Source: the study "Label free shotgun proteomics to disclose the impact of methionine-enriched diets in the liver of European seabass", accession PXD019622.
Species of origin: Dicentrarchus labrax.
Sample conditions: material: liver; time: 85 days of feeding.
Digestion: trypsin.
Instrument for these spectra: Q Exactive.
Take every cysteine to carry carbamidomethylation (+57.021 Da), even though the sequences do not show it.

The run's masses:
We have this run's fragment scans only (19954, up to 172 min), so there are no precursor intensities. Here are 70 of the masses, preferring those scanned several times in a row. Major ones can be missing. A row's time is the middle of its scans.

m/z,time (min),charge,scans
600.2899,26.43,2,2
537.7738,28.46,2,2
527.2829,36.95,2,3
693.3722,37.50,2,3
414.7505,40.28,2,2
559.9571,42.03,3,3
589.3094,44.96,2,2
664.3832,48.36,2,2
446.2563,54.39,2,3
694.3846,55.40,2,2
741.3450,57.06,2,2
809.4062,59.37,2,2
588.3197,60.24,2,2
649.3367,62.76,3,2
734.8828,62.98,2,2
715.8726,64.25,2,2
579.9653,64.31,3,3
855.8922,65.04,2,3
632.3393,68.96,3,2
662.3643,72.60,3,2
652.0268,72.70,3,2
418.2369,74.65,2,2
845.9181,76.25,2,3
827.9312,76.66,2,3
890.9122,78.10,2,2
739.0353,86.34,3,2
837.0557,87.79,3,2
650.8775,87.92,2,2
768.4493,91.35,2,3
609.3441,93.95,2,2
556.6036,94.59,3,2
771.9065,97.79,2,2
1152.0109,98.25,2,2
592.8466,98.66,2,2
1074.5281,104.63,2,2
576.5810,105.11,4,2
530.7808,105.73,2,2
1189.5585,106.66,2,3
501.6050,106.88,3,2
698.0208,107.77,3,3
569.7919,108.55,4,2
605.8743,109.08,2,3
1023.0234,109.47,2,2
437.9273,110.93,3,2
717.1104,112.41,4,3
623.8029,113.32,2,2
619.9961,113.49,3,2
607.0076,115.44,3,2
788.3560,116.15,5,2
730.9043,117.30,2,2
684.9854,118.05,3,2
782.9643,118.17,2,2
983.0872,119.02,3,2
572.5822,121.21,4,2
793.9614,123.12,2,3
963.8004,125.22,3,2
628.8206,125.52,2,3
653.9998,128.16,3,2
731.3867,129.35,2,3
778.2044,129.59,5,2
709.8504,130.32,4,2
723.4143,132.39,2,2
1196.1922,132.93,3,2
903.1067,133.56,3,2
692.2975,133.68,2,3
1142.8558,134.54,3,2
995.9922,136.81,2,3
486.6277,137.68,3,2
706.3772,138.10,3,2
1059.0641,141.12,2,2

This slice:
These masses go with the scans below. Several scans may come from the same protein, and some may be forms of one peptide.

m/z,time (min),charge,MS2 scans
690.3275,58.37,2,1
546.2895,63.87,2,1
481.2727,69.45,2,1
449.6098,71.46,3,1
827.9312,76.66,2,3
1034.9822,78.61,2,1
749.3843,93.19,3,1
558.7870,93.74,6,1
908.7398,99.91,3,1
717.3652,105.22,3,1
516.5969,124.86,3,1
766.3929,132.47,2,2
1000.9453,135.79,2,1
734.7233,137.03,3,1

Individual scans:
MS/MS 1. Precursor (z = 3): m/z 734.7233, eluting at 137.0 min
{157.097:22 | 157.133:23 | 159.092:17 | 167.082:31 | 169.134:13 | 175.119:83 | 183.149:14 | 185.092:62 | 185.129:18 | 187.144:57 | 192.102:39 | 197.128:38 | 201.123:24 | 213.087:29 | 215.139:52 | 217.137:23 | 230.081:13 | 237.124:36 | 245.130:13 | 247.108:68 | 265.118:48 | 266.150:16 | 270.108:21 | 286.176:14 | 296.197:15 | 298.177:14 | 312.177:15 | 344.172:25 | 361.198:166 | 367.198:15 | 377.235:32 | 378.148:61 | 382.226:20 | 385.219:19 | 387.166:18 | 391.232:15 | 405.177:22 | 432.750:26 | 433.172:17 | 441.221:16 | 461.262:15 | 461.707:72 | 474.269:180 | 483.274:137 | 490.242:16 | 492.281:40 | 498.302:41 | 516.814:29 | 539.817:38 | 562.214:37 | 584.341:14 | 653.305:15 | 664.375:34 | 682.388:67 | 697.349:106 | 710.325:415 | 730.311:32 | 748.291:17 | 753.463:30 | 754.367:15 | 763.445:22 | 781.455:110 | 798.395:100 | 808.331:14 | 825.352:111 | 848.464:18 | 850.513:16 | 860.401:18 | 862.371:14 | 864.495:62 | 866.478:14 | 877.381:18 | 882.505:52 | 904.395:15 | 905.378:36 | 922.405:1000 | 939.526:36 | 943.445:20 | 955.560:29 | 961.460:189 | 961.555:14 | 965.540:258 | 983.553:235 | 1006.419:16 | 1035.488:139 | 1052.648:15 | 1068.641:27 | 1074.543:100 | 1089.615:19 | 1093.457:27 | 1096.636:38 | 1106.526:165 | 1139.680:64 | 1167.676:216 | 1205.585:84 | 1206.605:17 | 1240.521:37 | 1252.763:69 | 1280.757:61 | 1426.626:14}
Fragment ions:
- internal PS-28, 157.097
- internal IA-28, 157.133
- Imm-W, 159.092
- internal PS-18, 167.082
- y_1, 175.119
- internal PS, 185.092
- internal IA, 185.129
- internal TI-28, 187.144
- internal TI-18, 197.128
- a_2, 201.123
- internal PD, 213.087
- internal TI, 215.139
- internal PDG, 270.108
- internal TIA, 286.176
- internal LPS, 298.177
- y_2-17, 344.172
- y_2, 361.198
- b_7-18^2, 382.226
- b_3, 385.219
- b_7^2, 391.232
- b_8-18^2, 432.750
- internal PDGY, 433.172
- y_7^2, 461.707
- b_9-18^2, 483.274
- y_3, 490.242
- b_9^2, 492.281
- b_4, 498.302
- b_10-18^2, 539.817
- internal PDGYE, 562.214
- b_11^2, 584.341
- y_4, 653.305
- b_6-18, 664.375
- b_6, 682.388
- y_5, 710.325
- internal PDGYEW, 748.291
- a_7, 753.463
- b_7-18, 763.445
- b_7, 781.455
- y_6-17, 808.331
- y_6, 825.352
- b_8-18, 864.495
- b_8, 882.505
- y_7-18, 904.395
- y_7-17, 905.378
- y_7, 922.405
- a_9, 955.560
- b_9-18, 965.540
- b_9, 983.553
- y_8, 1035.488
- a_10, 1068.641
- b_10, 1096.636
- y_9, 1106.526
- a_11, 1139.680
- b_11, 1167.676
- a_12, 1252.763
- b_12, 1280.757
Hits:
- DLRLPSVTTIAIPDGYEWR (99%)
Protein: Alanine--glyoxylate aminotransferase (A0A8C4EA06)

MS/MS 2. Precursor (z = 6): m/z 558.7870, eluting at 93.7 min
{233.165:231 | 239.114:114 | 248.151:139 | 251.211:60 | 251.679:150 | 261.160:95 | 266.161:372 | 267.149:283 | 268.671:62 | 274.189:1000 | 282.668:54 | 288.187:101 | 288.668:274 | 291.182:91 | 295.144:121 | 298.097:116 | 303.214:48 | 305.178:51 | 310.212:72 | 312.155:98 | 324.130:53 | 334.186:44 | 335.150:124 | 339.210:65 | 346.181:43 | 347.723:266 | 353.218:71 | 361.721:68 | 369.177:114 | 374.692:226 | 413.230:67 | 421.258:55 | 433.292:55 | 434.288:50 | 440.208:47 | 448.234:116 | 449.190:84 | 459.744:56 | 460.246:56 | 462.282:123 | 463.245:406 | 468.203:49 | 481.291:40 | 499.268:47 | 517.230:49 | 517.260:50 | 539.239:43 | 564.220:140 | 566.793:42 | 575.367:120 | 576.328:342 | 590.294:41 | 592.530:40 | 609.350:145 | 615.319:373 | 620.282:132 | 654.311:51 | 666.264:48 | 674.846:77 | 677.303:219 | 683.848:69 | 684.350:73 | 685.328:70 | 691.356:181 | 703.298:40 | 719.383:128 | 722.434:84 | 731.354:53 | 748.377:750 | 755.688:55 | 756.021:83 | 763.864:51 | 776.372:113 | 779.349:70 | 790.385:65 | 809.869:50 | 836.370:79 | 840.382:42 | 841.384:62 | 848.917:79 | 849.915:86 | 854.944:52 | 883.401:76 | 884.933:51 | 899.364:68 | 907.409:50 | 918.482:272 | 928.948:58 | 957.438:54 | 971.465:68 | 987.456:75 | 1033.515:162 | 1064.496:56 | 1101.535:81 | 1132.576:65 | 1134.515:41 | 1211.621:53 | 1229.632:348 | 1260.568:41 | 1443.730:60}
Fragment ions:
- internal LF-28, 233.165
- internal TH, 239.114
- b_2-18, 248.151
- internal LF, 261.160
- b_2, 266.161
- internal FF-28, 267.149
- b_5^2, 288.187
- y_4^2, 288.668
- internal FF, 295.144
- internal CH, 298.097
- y_2, 303.214
- internal PVL, 310.212
- internal PVD, 312.155
- internal HGE, 324.130
- internal HPV, 334.186
- y_5^2, 346.181
- b_6^2, 361.721
- internal PVDG, 369.177
- y_6^2, 374.692
- a_4, 434.288
- y_8^2, 459.744
- y_8^2 iso1, 460.246
- b_4, 462.282
- y_3, 463.245
- internal GLCH, 468.203
- internal FLTH, 499.268
- y_9^2, 517.260
- y_10^2, 566.793
- b_5, 575.367
- y_4, 576.328
- y_11^2, 615.319
- y_12-18^2, 674.846
- y_12^2, 683.848
- y_12^2 iso1, 684.350
- y_5, 691.356
- b_6, 722.434
- y_6-17, 731.354
- y_6, 748.377
- y_21^3, 755.688
- y_21^3 iso1, 756.021
- y_13^2, 763.864
- y_15^2, 848.917
- b_16^2, 854.944
- y_8, 918.482
- y_18^2, 971.465
- y_9, 1033.515
- y_20^2, 1064.496
- y_10, 1132.576
- y_11-18, 1211.621
- y_11, 1229.632
Hits:
- HKPVLFFLTHGESSAGLCHPVDGIGDICRK (99%)
Protein: Alanine--glyoxylate aminotransferase (A0A8C4EA06)

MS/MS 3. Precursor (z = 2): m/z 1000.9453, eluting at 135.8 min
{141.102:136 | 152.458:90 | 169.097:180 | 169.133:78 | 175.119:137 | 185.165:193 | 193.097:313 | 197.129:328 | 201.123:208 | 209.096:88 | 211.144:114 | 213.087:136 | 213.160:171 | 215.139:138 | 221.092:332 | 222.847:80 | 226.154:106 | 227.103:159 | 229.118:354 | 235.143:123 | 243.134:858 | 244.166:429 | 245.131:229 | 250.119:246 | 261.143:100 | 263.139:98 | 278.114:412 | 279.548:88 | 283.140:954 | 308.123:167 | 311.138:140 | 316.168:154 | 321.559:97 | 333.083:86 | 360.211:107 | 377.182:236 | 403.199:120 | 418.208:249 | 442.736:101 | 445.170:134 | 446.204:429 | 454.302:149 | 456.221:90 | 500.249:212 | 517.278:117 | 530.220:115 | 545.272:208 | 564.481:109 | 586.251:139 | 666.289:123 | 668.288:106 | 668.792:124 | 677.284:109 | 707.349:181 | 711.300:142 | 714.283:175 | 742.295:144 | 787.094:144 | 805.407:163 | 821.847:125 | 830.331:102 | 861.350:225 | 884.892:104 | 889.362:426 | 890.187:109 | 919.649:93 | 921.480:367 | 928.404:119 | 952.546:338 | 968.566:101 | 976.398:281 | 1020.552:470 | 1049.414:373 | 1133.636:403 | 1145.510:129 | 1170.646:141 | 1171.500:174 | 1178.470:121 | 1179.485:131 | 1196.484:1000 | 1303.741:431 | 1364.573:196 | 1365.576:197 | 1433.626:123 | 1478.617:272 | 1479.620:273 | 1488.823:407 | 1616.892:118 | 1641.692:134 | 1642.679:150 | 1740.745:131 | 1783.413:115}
Fragment ions: none made
Hits: no reliable match

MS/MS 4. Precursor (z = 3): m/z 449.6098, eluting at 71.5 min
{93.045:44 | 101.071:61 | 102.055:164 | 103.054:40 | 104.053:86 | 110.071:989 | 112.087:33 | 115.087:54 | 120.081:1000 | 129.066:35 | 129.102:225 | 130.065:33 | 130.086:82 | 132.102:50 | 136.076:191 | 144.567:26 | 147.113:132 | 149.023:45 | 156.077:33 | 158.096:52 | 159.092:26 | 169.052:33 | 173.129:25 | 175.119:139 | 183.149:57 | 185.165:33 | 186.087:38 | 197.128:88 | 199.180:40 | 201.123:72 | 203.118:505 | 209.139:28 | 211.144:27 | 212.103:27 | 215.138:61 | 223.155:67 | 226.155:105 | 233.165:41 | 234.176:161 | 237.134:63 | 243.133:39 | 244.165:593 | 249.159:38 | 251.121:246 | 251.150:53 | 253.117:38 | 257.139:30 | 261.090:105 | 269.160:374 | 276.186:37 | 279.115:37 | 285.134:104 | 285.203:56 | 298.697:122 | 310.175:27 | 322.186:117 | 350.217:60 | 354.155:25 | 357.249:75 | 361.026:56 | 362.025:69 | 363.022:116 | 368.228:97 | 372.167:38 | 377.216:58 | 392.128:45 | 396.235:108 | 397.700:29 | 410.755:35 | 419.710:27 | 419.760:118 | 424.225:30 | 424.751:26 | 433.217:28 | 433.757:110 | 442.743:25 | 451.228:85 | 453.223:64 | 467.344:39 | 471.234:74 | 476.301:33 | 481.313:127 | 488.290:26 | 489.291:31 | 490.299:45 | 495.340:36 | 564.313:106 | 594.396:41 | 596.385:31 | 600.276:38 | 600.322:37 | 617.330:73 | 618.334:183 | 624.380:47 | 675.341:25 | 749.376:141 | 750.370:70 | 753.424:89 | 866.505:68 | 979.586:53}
Fragment ions:
- Imm-E, 102.055
- Imm-H, 110.071
- Imm-R-17, 112.087
- y_1, 132.102
- y_2-18, 251.150
- y_2, 269.160
- b_2, 285.203
- y_3-18, 350.217
- y_3, 368.228
- b_6^2, 377.216
- b_7-18^2, 424.751
- b_7^2, 433.757
- a_4, 467.344
- y_4, 481.313
- b_8^2, 490.299
- b_4, 495.340
- y_5, 594.396
- a_5, 596.385
- b_5, 624.380
- b_6, 753.424
- b_7, 866.505
- b_8, 979.586
Hits:
- RKPLEEIIVHI (99%)
Protein: iodotyrosine deiodinase (iyd, A0A8C4E0C5)

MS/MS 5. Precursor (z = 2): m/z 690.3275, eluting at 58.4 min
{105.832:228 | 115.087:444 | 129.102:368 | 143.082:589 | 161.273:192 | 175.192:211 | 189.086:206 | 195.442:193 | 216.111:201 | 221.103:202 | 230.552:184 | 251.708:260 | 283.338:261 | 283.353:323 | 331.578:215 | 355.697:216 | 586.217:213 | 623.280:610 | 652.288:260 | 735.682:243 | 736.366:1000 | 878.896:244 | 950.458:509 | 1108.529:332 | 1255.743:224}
Fragment ions:
- a_2, 115.087
- b_2, 143.082
- y_5, 623.280
- y_6, 736.366
- y_8, 950.458
- y_10, 1108.529
Hits:
- AAESADVISETMR (90%)
Protein: DCC-interacting protein 13-alpha (appl1, A0A8C4DD43)

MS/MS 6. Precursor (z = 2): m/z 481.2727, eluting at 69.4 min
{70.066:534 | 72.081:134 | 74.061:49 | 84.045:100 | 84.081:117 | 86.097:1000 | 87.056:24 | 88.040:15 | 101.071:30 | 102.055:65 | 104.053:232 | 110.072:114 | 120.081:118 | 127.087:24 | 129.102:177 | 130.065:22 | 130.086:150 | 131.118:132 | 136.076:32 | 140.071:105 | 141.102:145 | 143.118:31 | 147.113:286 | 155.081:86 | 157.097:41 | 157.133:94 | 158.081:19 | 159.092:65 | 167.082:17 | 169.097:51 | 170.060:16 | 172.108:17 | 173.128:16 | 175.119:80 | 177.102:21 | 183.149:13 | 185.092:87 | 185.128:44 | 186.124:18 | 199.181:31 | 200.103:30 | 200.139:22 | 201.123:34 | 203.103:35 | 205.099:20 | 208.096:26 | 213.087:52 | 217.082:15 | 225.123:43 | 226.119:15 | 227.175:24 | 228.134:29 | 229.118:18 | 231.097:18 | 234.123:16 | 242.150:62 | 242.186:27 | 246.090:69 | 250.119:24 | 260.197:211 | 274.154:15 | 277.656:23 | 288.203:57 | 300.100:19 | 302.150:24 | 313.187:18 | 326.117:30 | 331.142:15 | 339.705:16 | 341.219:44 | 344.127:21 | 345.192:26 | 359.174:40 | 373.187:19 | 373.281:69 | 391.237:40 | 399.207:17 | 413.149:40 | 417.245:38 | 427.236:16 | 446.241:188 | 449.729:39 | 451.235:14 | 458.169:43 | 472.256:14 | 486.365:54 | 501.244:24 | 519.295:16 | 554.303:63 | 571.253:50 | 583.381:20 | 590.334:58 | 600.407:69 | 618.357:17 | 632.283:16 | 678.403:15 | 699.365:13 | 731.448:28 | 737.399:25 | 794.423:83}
Fragment ions:
- Imm-T, 74.061
- Imm-E-18, 84.045
- Imm-K-17, 84.081
- Imm-L/I, 86.097
- Imm-N, 87.056
- a_1, 102.055
- Imm-M, 104.053
- y_1-18, 129.102
- y_1-17, 130.086
- y_1, 147.113
- a_2, 203.103
- b_2-18, 213.087
- b_2, 231.097
- y_2-18, 242.186
- y_2, 260.197
- internal NLI, 341.219
- b_3-18, 344.127
- internal MNL, 359.174
- y_3, 373.281
- b_4-18, 458.169
- internal MNLI, 472.256
- y_4, 486.365
- b_5-18, 571.253
- y_5-17, 583.381
- y_5, 600.407
- y_6, 731.448
Hits:
- ETMNLILK (99%)
Protein: Ribosomal protein S6 kinase (rps6ka1, A0A8C4DDN2)

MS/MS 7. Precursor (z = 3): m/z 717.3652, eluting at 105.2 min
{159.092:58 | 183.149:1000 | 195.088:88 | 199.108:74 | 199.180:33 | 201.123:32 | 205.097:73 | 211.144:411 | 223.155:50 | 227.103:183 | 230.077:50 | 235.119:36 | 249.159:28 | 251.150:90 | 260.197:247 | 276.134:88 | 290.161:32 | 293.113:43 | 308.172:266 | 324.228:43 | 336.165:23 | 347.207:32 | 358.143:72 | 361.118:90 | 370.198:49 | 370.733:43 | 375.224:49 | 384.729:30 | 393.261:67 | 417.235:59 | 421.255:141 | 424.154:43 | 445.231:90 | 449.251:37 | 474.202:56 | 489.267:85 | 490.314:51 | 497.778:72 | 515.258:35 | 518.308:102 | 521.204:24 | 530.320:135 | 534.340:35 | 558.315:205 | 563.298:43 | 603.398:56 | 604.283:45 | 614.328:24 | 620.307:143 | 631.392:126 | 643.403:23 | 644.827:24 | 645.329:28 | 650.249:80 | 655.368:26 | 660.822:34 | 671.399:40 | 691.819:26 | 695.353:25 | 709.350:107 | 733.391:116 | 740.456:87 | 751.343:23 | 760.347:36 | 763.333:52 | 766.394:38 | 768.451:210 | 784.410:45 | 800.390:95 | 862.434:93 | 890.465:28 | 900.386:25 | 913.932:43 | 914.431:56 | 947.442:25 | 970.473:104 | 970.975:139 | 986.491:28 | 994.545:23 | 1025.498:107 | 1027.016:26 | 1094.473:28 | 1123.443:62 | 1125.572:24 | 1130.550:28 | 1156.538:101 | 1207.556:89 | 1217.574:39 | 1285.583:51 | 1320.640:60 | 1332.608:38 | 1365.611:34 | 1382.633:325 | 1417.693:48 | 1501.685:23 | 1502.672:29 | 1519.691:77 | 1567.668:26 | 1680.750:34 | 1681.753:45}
Fragment ions:
- a_2, 183.149
- internal GH, 195.088
- internal PE-28, 199.108
- b_2, 211.144
- internal HL-28, 223.155
- internal PE, 227.103
- internal ND, 230.077
- internal HP, 235.119
- internal HL, 251.150
- y_2, 260.197
- internal YE, 293.113
- internal IGH, 308.172
- b_3, 324.228
- internal PEM, 358.143
- internal MND, 361.118
- y_3, 375.224
- b_7^2, 384.729
- internal IIGH, 421.255
- internal EMY, 424.154
- internal GHLH, 445.231
- internal IMND, 474.202
- y_4, 489.267
- a_5, 490.314
- b_9^2, 497.778
- b_5, 518.308
- internal PEMY, 521.204
- b_10^2, 563.298
- a_6, 603.398
- y_5, 620.307
- b_6, 631.392
- b_11^2, 644.827
- b_11^2 iso1, 645.329
- internal PEMYE, 650.249
- y_11^2, 691.819
- b_12^2, 709.350
- y_6, 733.391
- a_7, 740.456
- y_12-18^2, 751.343
- y_12^2, 760.347
- internal PEMYEI, 763.333
- b_7, 768.451
- y_7, 862.434
- y_15^2, 913.932
- y_15^2 iso1, 914.431
- y_16^2, 970.473
- y_16^2 iso1, 970.975
- b_9, 994.545
- y_8, 1025.498
- y_17^2, 1027.016
- y_9, 1156.538
- y_10, 1285.583
- y_11-17, 1365.611
- y_11, 1382.633
- b_12, 1417.693
- y_12-18, 1501.685
- y_12-17, 1502.672
- y_12, 1519.691
Hits:
- PIIGHLHPEMYEIMNDIK (99%)
Protein: Alanine--glyoxylate aminotransferase (A0A8C4EA06)

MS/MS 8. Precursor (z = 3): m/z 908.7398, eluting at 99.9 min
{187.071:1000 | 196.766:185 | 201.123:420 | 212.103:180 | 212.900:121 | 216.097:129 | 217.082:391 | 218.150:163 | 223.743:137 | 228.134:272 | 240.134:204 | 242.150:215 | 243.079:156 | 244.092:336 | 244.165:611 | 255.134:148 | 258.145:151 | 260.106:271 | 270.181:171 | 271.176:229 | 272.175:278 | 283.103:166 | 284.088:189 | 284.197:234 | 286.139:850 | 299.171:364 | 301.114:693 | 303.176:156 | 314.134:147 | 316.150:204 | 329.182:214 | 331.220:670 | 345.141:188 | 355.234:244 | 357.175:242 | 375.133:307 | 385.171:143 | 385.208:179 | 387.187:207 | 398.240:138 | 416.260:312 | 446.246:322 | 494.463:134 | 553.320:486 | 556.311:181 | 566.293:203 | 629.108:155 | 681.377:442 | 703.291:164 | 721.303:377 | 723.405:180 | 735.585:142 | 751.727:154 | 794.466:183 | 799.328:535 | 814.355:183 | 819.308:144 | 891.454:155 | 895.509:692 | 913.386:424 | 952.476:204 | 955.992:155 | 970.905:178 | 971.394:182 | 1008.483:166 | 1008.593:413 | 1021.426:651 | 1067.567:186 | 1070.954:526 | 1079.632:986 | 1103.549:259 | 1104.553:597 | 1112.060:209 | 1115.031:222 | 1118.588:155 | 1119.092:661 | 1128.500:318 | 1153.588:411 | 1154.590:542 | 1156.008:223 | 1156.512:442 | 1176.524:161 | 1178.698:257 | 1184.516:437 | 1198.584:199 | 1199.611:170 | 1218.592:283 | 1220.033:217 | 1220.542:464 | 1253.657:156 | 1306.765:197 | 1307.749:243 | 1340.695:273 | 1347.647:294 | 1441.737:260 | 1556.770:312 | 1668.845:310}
Fragment ions:
- b_2, 187.071
- internal VAG, 228.134
- a_3, 258.145
- internal GLV, 270.181
- b_3, 286.139
- internal AGGL, 299.171
- internal VTD, 316.150
- a_4, 329.182
- y_2, 331.220
- b_4, 357.175
- internal VDC, 375.133
- y_3, 446.246
- b_7-18, 566.293
- y_5-18, 703.291
- y_5, 721.303
- y_13^2, 799.328
- y_6-17, 819.308
- y_15^2, 913.386
- y_16^2, 970.905
- y_17^2, 1021.426
- y_18^2, 1070.954
- y_20^2, 1156.008
- y_20^2 iso1, 1156.512
- y_21^2, 1184.516
- y_22^2, 1220.033
- y_22^2 iso1, 1220.542
Hits:
- GEVAGGLVTDLDNCSVMAVDCDDRR (99%)
Protein: DCC-interacting protein 13-alpha (appl1, A0A8C4DD43)

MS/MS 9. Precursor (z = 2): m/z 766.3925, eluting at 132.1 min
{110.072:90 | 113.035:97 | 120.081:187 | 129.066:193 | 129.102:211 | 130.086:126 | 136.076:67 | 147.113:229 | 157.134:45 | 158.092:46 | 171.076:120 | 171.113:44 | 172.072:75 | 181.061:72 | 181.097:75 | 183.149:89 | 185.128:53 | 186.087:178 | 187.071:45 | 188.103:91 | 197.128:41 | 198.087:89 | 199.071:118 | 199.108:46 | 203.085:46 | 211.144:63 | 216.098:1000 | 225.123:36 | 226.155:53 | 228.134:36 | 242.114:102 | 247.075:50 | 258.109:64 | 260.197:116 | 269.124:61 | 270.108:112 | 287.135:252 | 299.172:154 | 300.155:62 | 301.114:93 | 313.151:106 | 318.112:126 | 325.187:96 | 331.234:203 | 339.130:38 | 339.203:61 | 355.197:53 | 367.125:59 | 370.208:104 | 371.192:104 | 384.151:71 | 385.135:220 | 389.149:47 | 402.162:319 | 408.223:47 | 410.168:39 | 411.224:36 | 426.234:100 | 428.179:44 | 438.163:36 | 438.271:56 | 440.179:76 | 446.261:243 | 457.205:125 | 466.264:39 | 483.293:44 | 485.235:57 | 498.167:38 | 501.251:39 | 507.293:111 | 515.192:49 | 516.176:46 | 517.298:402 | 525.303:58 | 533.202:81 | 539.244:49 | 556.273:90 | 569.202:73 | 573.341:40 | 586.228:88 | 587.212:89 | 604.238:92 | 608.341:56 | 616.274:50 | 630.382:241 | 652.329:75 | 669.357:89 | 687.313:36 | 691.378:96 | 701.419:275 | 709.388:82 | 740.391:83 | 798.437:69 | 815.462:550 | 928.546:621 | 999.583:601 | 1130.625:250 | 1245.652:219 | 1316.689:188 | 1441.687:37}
Fragment ions:
- y_1-18, 129.102
- y_1-17, 130.086
- y_1, 147.113
- internal AL-28, 157.134
- internal NA-28, 158.092
- internal AL, 185.128
- internal NA, 186.087
- internal AD, 187.071
- a_2, 188.103
- b_2-18, 198.087
- b_2-17, 199.071
- internal MA, 203.085
- b_2, 216.098
- internal LN, 228.134
- internal DM, 247.075
- internal ADA, 258.109
- y_2, 260.197
- b_3-18, 269.124
- b_3-17, 270.108
- b_3, 287.135
- internal ALN, 299.172
- internal LAD, 300.155
- internal NAD, 301.114
- internal ADM, 318.112
- y_3, 331.234
- internal ALNA, 370.208
- internal ALAD, 371.192
- b_4-18, 384.151
- b_4-17, 385.135
- internal ADMA, 389.149
- b_4, 402.162
- y_4, 446.261
- b_5-18, 515.192
- b_5-17, 516.176
- y_5, 517.298
- b_5, 533.202
- b_6-18, 586.228
- b_6-17, 587.212
- b_6, 604.238
- y_6, 630.382
- y_7, 701.419
- y_8-17, 798.437
- y_8, 815.462
- y_9, 928.546
- y_10, 999.583
- y_11, 1130.625
- y_12, 1245.652
- y_13, 1316.689
Hits:
- TNADMALNALADALK (99%)
Protein: Alanine--glyoxylate aminotransferase (A0A8C4EA06)

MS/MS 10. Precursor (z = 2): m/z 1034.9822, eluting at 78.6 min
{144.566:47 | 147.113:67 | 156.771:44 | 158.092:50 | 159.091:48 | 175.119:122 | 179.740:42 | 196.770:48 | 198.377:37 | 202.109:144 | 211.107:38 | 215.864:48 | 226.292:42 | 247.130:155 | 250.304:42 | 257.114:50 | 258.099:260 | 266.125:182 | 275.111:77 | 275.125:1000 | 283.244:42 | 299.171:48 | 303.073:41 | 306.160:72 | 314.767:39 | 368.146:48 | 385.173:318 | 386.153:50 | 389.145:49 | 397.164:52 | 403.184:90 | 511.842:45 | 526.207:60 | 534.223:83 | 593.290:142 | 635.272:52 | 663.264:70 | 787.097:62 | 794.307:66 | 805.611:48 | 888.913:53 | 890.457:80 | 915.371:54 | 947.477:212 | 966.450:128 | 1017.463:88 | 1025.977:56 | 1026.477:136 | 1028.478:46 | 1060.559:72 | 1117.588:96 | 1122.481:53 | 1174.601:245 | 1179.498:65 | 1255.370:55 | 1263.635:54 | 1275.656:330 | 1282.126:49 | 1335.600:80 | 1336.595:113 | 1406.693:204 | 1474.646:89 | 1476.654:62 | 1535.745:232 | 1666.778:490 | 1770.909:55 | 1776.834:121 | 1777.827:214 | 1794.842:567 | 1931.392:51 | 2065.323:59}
Fragment ions:
- y_1-17, 158.092
- y_1, 175.119
- a_2, 247.130
- b_2-18, 257.114
- internal HQ, 266.125
- b_2, 275.125
- y_2, 306.160
- b_3-18, 385.173
- b_3-17, 386.153
- internal QME, 389.145
- internal HQM, 397.164
- b_3, 403.184
- internal HQME, 526.207
- b_4, 534.223
- y_5, 593.290
- a_5, 635.272
- b_5, 663.264
- b_6, 794.307
- y_17-18^2, 888.913
- y_8, 890.457
- y_9, 947.477
- y_18^2, 966.450
- prec-18^2, 1025.977
- prec-17^2, 1026.477
- y_10, 1060.559
- y_11, 1117.588
- b_10, 1122.481
- y_12, 1174.601
- b_11, 1179.498
- y_13, 1275.656
- y_14, 1406.693
- y_15, 1535.745
- y_16, 1666.778
- y_17-18, 1776.834
- y_17-17, 1777.827
- y_17, 1794.842
Hits:
- HHQMEMTGGLGPSIGMVMR (99%)
Protein: Alanine--glyoxylate aminotransferase (A0A8C4EA06)

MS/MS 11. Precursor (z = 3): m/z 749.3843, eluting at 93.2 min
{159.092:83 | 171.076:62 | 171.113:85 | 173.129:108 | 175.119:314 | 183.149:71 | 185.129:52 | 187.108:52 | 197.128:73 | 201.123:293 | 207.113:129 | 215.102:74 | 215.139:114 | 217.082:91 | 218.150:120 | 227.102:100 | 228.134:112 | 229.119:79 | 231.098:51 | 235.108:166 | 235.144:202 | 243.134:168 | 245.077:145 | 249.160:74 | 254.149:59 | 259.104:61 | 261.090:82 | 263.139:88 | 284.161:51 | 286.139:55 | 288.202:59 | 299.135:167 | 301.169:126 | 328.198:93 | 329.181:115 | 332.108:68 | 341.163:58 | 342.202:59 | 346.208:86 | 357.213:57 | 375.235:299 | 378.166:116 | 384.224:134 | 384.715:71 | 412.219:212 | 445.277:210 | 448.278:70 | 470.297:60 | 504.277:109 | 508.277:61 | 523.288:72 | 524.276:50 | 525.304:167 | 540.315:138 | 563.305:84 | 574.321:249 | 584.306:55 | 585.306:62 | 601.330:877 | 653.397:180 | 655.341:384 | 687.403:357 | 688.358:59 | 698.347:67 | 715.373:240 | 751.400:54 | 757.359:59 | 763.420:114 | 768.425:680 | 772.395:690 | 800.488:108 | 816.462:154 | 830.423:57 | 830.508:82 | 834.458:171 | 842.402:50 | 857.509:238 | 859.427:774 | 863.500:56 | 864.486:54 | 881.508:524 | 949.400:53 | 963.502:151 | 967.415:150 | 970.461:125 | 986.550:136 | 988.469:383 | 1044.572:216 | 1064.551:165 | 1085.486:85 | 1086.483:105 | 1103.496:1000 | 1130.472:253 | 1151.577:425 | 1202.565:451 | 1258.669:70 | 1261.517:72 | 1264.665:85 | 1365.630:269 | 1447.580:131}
Fragment ions:
- y_1, 175.119
- internal VD-28, 187.108
- a_2, 201.123
- internal VD, 215.102
- internal ES, 217.082
- internal PE, 227.102
- internal NI, 228.134
- b_2, 229.119
- internal YV-28, 235.144
- internal DE, 245.077
- internal SGN, 259.104
- internal YV, 263.139
- y_2, 288.202
- internal PSN, 299.135
- y_5^2, 301.169
- internal DES, 332.108
- b_3, 357.213
- y_3, 375.235
- internal YVD, 378.166
- b_7^2, 384.715
- internal PSNI, 412.219
- y_4, 504.277
- b_5-18, 523.288
- b_5-17, 524.276
- internal PSNIL, 525.304
- y_5-17, 584.306
- y_5, 601.330
- b_6, 655.341
- y_6-17, 698.347
- y_6, 715.373
- b_7-17, 751.400
- b_7, 768.425
- y_7, 772.395
- y_8-17, 842.402
- y_8, 859.427
- b_8-18, 863.500
- b_8-17, 864.486
- b_8, 881.508
- y_9-18, 970.461
- y_9, 988.469
- b_9, 1044.572
- y_10-18, 1085.486
- y_10-18 iso1, 1086.483
- y_10, 1103.496
- y_11, 1202.565
- b_11, 1258.669
- y_12, 1365.630
Hits:
- DLKPSNILYVDESGNPESIR (99%)
Protein: Ribosomal protein S6 kinase (rps6ka1, A0A8C4DDN2)
Another precursor seems to contribute: GATELNHEDYMEGILEVQAK, charge 3, m/z 749.69; its peaks: y_2 218.150, y_3 346.208, y_4 445.277, y_5 574.321, y_6 687.403, y_7 800.488, y_8 857.509, b_9 967.415, y_9 986.550, b_10 1130.472, b_11 1261.517, b_13 1447.580

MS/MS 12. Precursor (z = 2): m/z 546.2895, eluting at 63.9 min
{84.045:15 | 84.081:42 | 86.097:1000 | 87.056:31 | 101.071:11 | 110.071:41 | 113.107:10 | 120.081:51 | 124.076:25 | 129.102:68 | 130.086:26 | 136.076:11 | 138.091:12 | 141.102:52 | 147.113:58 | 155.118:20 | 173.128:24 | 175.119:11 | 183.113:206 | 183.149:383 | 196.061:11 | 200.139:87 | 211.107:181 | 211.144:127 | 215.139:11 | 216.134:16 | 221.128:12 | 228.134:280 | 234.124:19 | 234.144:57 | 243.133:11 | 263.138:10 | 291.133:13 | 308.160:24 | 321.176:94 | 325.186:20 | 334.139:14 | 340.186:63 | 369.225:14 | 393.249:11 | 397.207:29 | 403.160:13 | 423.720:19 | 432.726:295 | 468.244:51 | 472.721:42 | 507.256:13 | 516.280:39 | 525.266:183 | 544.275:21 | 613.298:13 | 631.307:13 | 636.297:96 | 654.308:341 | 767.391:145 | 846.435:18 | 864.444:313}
Fragment ions:
- Imm-E-18, 84.045
- Imm-K-17, 84.081
- Imm-L/I, 86.097
- Imm-N, 87.056
- Imm-F, 120.081
- y_1-18, 129.102
- y_1-17, 130.086
- y_1, 147.113
- internal PI-28, 183.149
- a_2, 200.139
- b_2-17, 211.107
- internal PI, 211.144
- internal IE-28, 215.139
- y_2-18, 216.134
- b_2, 228.134
- y_2, 234.144
- internal IE, 243.133
- y_5^2, 263.138
- b_3-17, 308.160
- y_3, 321.176
- b_3, 325.186
- internal EGF, 334.139
- internal PIE, 340.186
- internal PIEG, 397.207
- y_8-18^2, 423.720
- y_8^2, 432.726
- y_4, 468.244
- y_5-18, 507.256
- y_5, 525.266
- internal PIEGF, 544.275
- internal PIEGFS, 631.307
- y_6-18, 636.297
- y_6, 654.308
- y_7, 767.391
- y_8-18, 846.435
- y_8, 864.444
Hits:
- INPIEGFSSK (99%)
Protein: Cytochrome c oxidase subunit 4 (LOC127377540, A0A8C4HR45)

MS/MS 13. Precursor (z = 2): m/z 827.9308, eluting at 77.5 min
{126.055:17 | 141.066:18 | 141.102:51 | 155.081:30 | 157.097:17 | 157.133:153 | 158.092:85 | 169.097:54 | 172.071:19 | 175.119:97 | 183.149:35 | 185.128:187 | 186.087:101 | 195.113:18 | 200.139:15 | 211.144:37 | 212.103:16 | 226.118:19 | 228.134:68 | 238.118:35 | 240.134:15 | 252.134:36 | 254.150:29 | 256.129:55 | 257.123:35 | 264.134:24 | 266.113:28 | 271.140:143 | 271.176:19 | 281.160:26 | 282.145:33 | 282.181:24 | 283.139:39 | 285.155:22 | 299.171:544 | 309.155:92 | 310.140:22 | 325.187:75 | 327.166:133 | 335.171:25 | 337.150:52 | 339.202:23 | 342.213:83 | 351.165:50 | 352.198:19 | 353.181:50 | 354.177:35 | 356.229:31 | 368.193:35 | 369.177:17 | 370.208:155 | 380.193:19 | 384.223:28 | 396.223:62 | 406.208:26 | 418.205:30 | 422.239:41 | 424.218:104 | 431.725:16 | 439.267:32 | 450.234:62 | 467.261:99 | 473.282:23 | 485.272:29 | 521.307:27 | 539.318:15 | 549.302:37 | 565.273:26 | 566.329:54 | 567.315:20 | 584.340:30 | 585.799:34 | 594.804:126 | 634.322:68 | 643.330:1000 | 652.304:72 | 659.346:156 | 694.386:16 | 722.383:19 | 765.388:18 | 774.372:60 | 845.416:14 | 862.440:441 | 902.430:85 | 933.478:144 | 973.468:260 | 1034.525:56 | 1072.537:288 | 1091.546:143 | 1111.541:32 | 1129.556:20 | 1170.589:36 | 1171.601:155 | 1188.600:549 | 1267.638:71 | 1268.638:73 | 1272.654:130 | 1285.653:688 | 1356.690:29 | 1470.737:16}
Fragment ions:
- internal AP-28, 141.102
- internal PG, 155.081
- a_2, 157.133
- y_1-17, 158.092
- internal AP, 169.097
- y_1, 175.119
- internal PI-28, 183.149
- b_2, 185.128
- internal NA, 186.087
- internal PP, 195.113
- internal LN-28, 200.139
- internal PI, 211.144
- internal LN, 228.134
- internal PGT-18, 238.118
- internal PPG, 252.134
- internal PGT, 256.129
- a_3, 271.176
- b_3-18, 281.160
- b_3-17, 282.145
- internal API, 282.181
- internal NAP, 283.139
- b_3, 299.171
- internal PGTA, 327.166
- a_4, 342.213
- b_4-18, 352.198
- b_4-17, 353.181
- b_4, 370.208
- internal NAPP, 380.193
- internal LNAP, 396.223
- y_3, 418.205
- internal PPGTA, 424.218
- a_5, 439.267
- b_5-17, 450.234
- b_5, 467.261
- y_4, 565.273
- y_11-18^2, 585.799
- y_11^2, 594.804
- y_12-18^2, 634.322
- y_12^2, 643.330
- y_5, 652.304
- a_8, 694.386
- b_8, 722.383
- y_6, 765.388
- y_7-17, 845.416
- y_7, 862.440
- y_8, 933.478
- y_9, 1034.525
- y_10, 1091.546
- y_11-18, 1170.589
- y_11, 1188.600
- y_12-18, 1267.638
- y_12-18 iso1, 1268.638
- y_12, 1285.653
- y_13, 1356.690
- y_14, 1470.737
Hits:
- ALNAPPGTAPISFNER (99%)
Protein: Alanine--glyoxylate aminotransferase (A0A8C4EA06)

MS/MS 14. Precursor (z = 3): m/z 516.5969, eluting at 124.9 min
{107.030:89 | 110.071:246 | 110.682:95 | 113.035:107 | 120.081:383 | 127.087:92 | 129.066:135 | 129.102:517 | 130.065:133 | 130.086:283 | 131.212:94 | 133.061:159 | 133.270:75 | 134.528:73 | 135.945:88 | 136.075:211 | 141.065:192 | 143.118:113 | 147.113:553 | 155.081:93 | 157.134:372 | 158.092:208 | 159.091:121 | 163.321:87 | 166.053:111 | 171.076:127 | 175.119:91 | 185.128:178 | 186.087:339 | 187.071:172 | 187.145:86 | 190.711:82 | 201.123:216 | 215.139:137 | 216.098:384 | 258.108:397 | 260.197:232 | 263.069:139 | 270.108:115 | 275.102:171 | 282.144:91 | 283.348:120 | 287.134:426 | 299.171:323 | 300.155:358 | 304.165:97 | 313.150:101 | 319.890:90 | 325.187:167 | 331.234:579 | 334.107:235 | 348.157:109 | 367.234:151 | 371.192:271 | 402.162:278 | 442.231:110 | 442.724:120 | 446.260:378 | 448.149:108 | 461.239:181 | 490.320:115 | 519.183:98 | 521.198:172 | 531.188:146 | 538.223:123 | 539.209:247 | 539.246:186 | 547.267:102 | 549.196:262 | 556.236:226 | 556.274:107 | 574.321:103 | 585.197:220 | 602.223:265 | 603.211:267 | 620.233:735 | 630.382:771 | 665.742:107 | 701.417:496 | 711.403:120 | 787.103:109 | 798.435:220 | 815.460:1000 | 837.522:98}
Against scan 9, this peptide measures about 16.00 Da heavier. Shared peaks include that scan's b_4, y_1, y_2, y_3, y_4, y_6, y_7 and y_8. Moved by the same mass: scan 9's b_5 to 549.196, b_6 to 620.233.
Fragment ions:
- y_1-18, 129.102
- y_1-17, 130.086
- y_1, 147.113
- internal AL-28, 157.134
- internal NA-28, 158.092
- internal AL, 185.128
- internal NA, 186.087
- internal AD, 187.071
- b_2, 216.098
- internal ADA, 258.108
- y_2, 260.197
- internal DM[+15.9949], 263.069
- b_3-17, 270.108
- b_3, 287.134
- internal ALN, 299.171
- internal LAD, 300.155
- y_3, 331.234
- internal ADM[+15.9949], 334.107
- internal ALAD, 371.192
- b_4, 402.162
- y_4, 446.260
- internal NADM[+15.9949], 448.149
- a_5, 521.198
- b_5-18, 531.188
- b_5, 549.196
- b_6-64, 556.236
- b_6-18, 602.223
- b_6-17, 603.211
- b_6, 620.233
- y_6, 630.382
- y_7, 701.417
- y_8-17, 798.435
- y_8, 815.460
Hits:
- TNADM[+15.9949]ALNALADALK (99%)
Protein: Alanine--glyoxylate aminotransferase (A0A8C4EA06)

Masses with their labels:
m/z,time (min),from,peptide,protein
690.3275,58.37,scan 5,AAESADVISETMR,appl1
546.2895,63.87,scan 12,INPIEGFSSK,Cytochrome c oxidase subunit 4 (A0A8C4HR45)
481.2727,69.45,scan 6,ETMNLILK,rps6ka1
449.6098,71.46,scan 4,RKPLEEIIVHI,iyd
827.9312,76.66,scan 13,ALNAPPGTAPISFNER,Alanine--glyoxylate aminotransferase (A0A8C4EA06)
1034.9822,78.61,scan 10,HHQMEMTGGLGPSIGMVMR,Alanine--glyoxylate aminotransferase (A0A8C4EA06)
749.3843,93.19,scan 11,DLKPSNILYVDESGNPESIR,rps6ka1
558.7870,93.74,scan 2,HKPVLFFLTHGESSAGLCHPVDGIGDICRK,Alanine--glyoxylate aminotransferase (A0A8C4EA06)
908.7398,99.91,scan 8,GEVAGGLVTDLDNCSVMAVDCDDRR,appl1
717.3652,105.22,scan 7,PIIGHLHPEMYEIMNDIK,Alanine--glyoxylate aminotransferase (A0A8C4EA06)
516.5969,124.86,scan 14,TNADM[+15.9949]ALNALADALK,Alanine--glyoxylate aminotransferase (A0A8C4EA06)
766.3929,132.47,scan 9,TNADMALNALADALK,Alanine--glyoxylate aminotransferase (A0A8C4EA06)
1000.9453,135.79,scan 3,unknown,-
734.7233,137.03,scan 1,DLRLPSVTTIAIPDGYEWR,Alanine--glyoxylate aminotransferase (A0A8C4EA06)

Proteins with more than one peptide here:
- Scans 1, 2, 7, 9, 10, 13 and 14: 6 peptides of Alanine--glyoxylate aminotransferase (A0A8C4EA06). These scans cover residues 81-98, 183-212, 247-262, 353-371, 380-398 and 409-423 of its 430 residues.
- Scans 5 and 8: 2 peptides of DCC-interacting protein 13-alpha (appl1, A0A8C4DD43). These scans cover residues 321-345 and 518-530 of its 713 residues.
- Scans 6 and 11: 2 peptides of Ribosomal protein S6 kinase (rps6ka1, A0A8C4DDN2). These scans cover residues 366-373 and 632-651 of its 832 residues.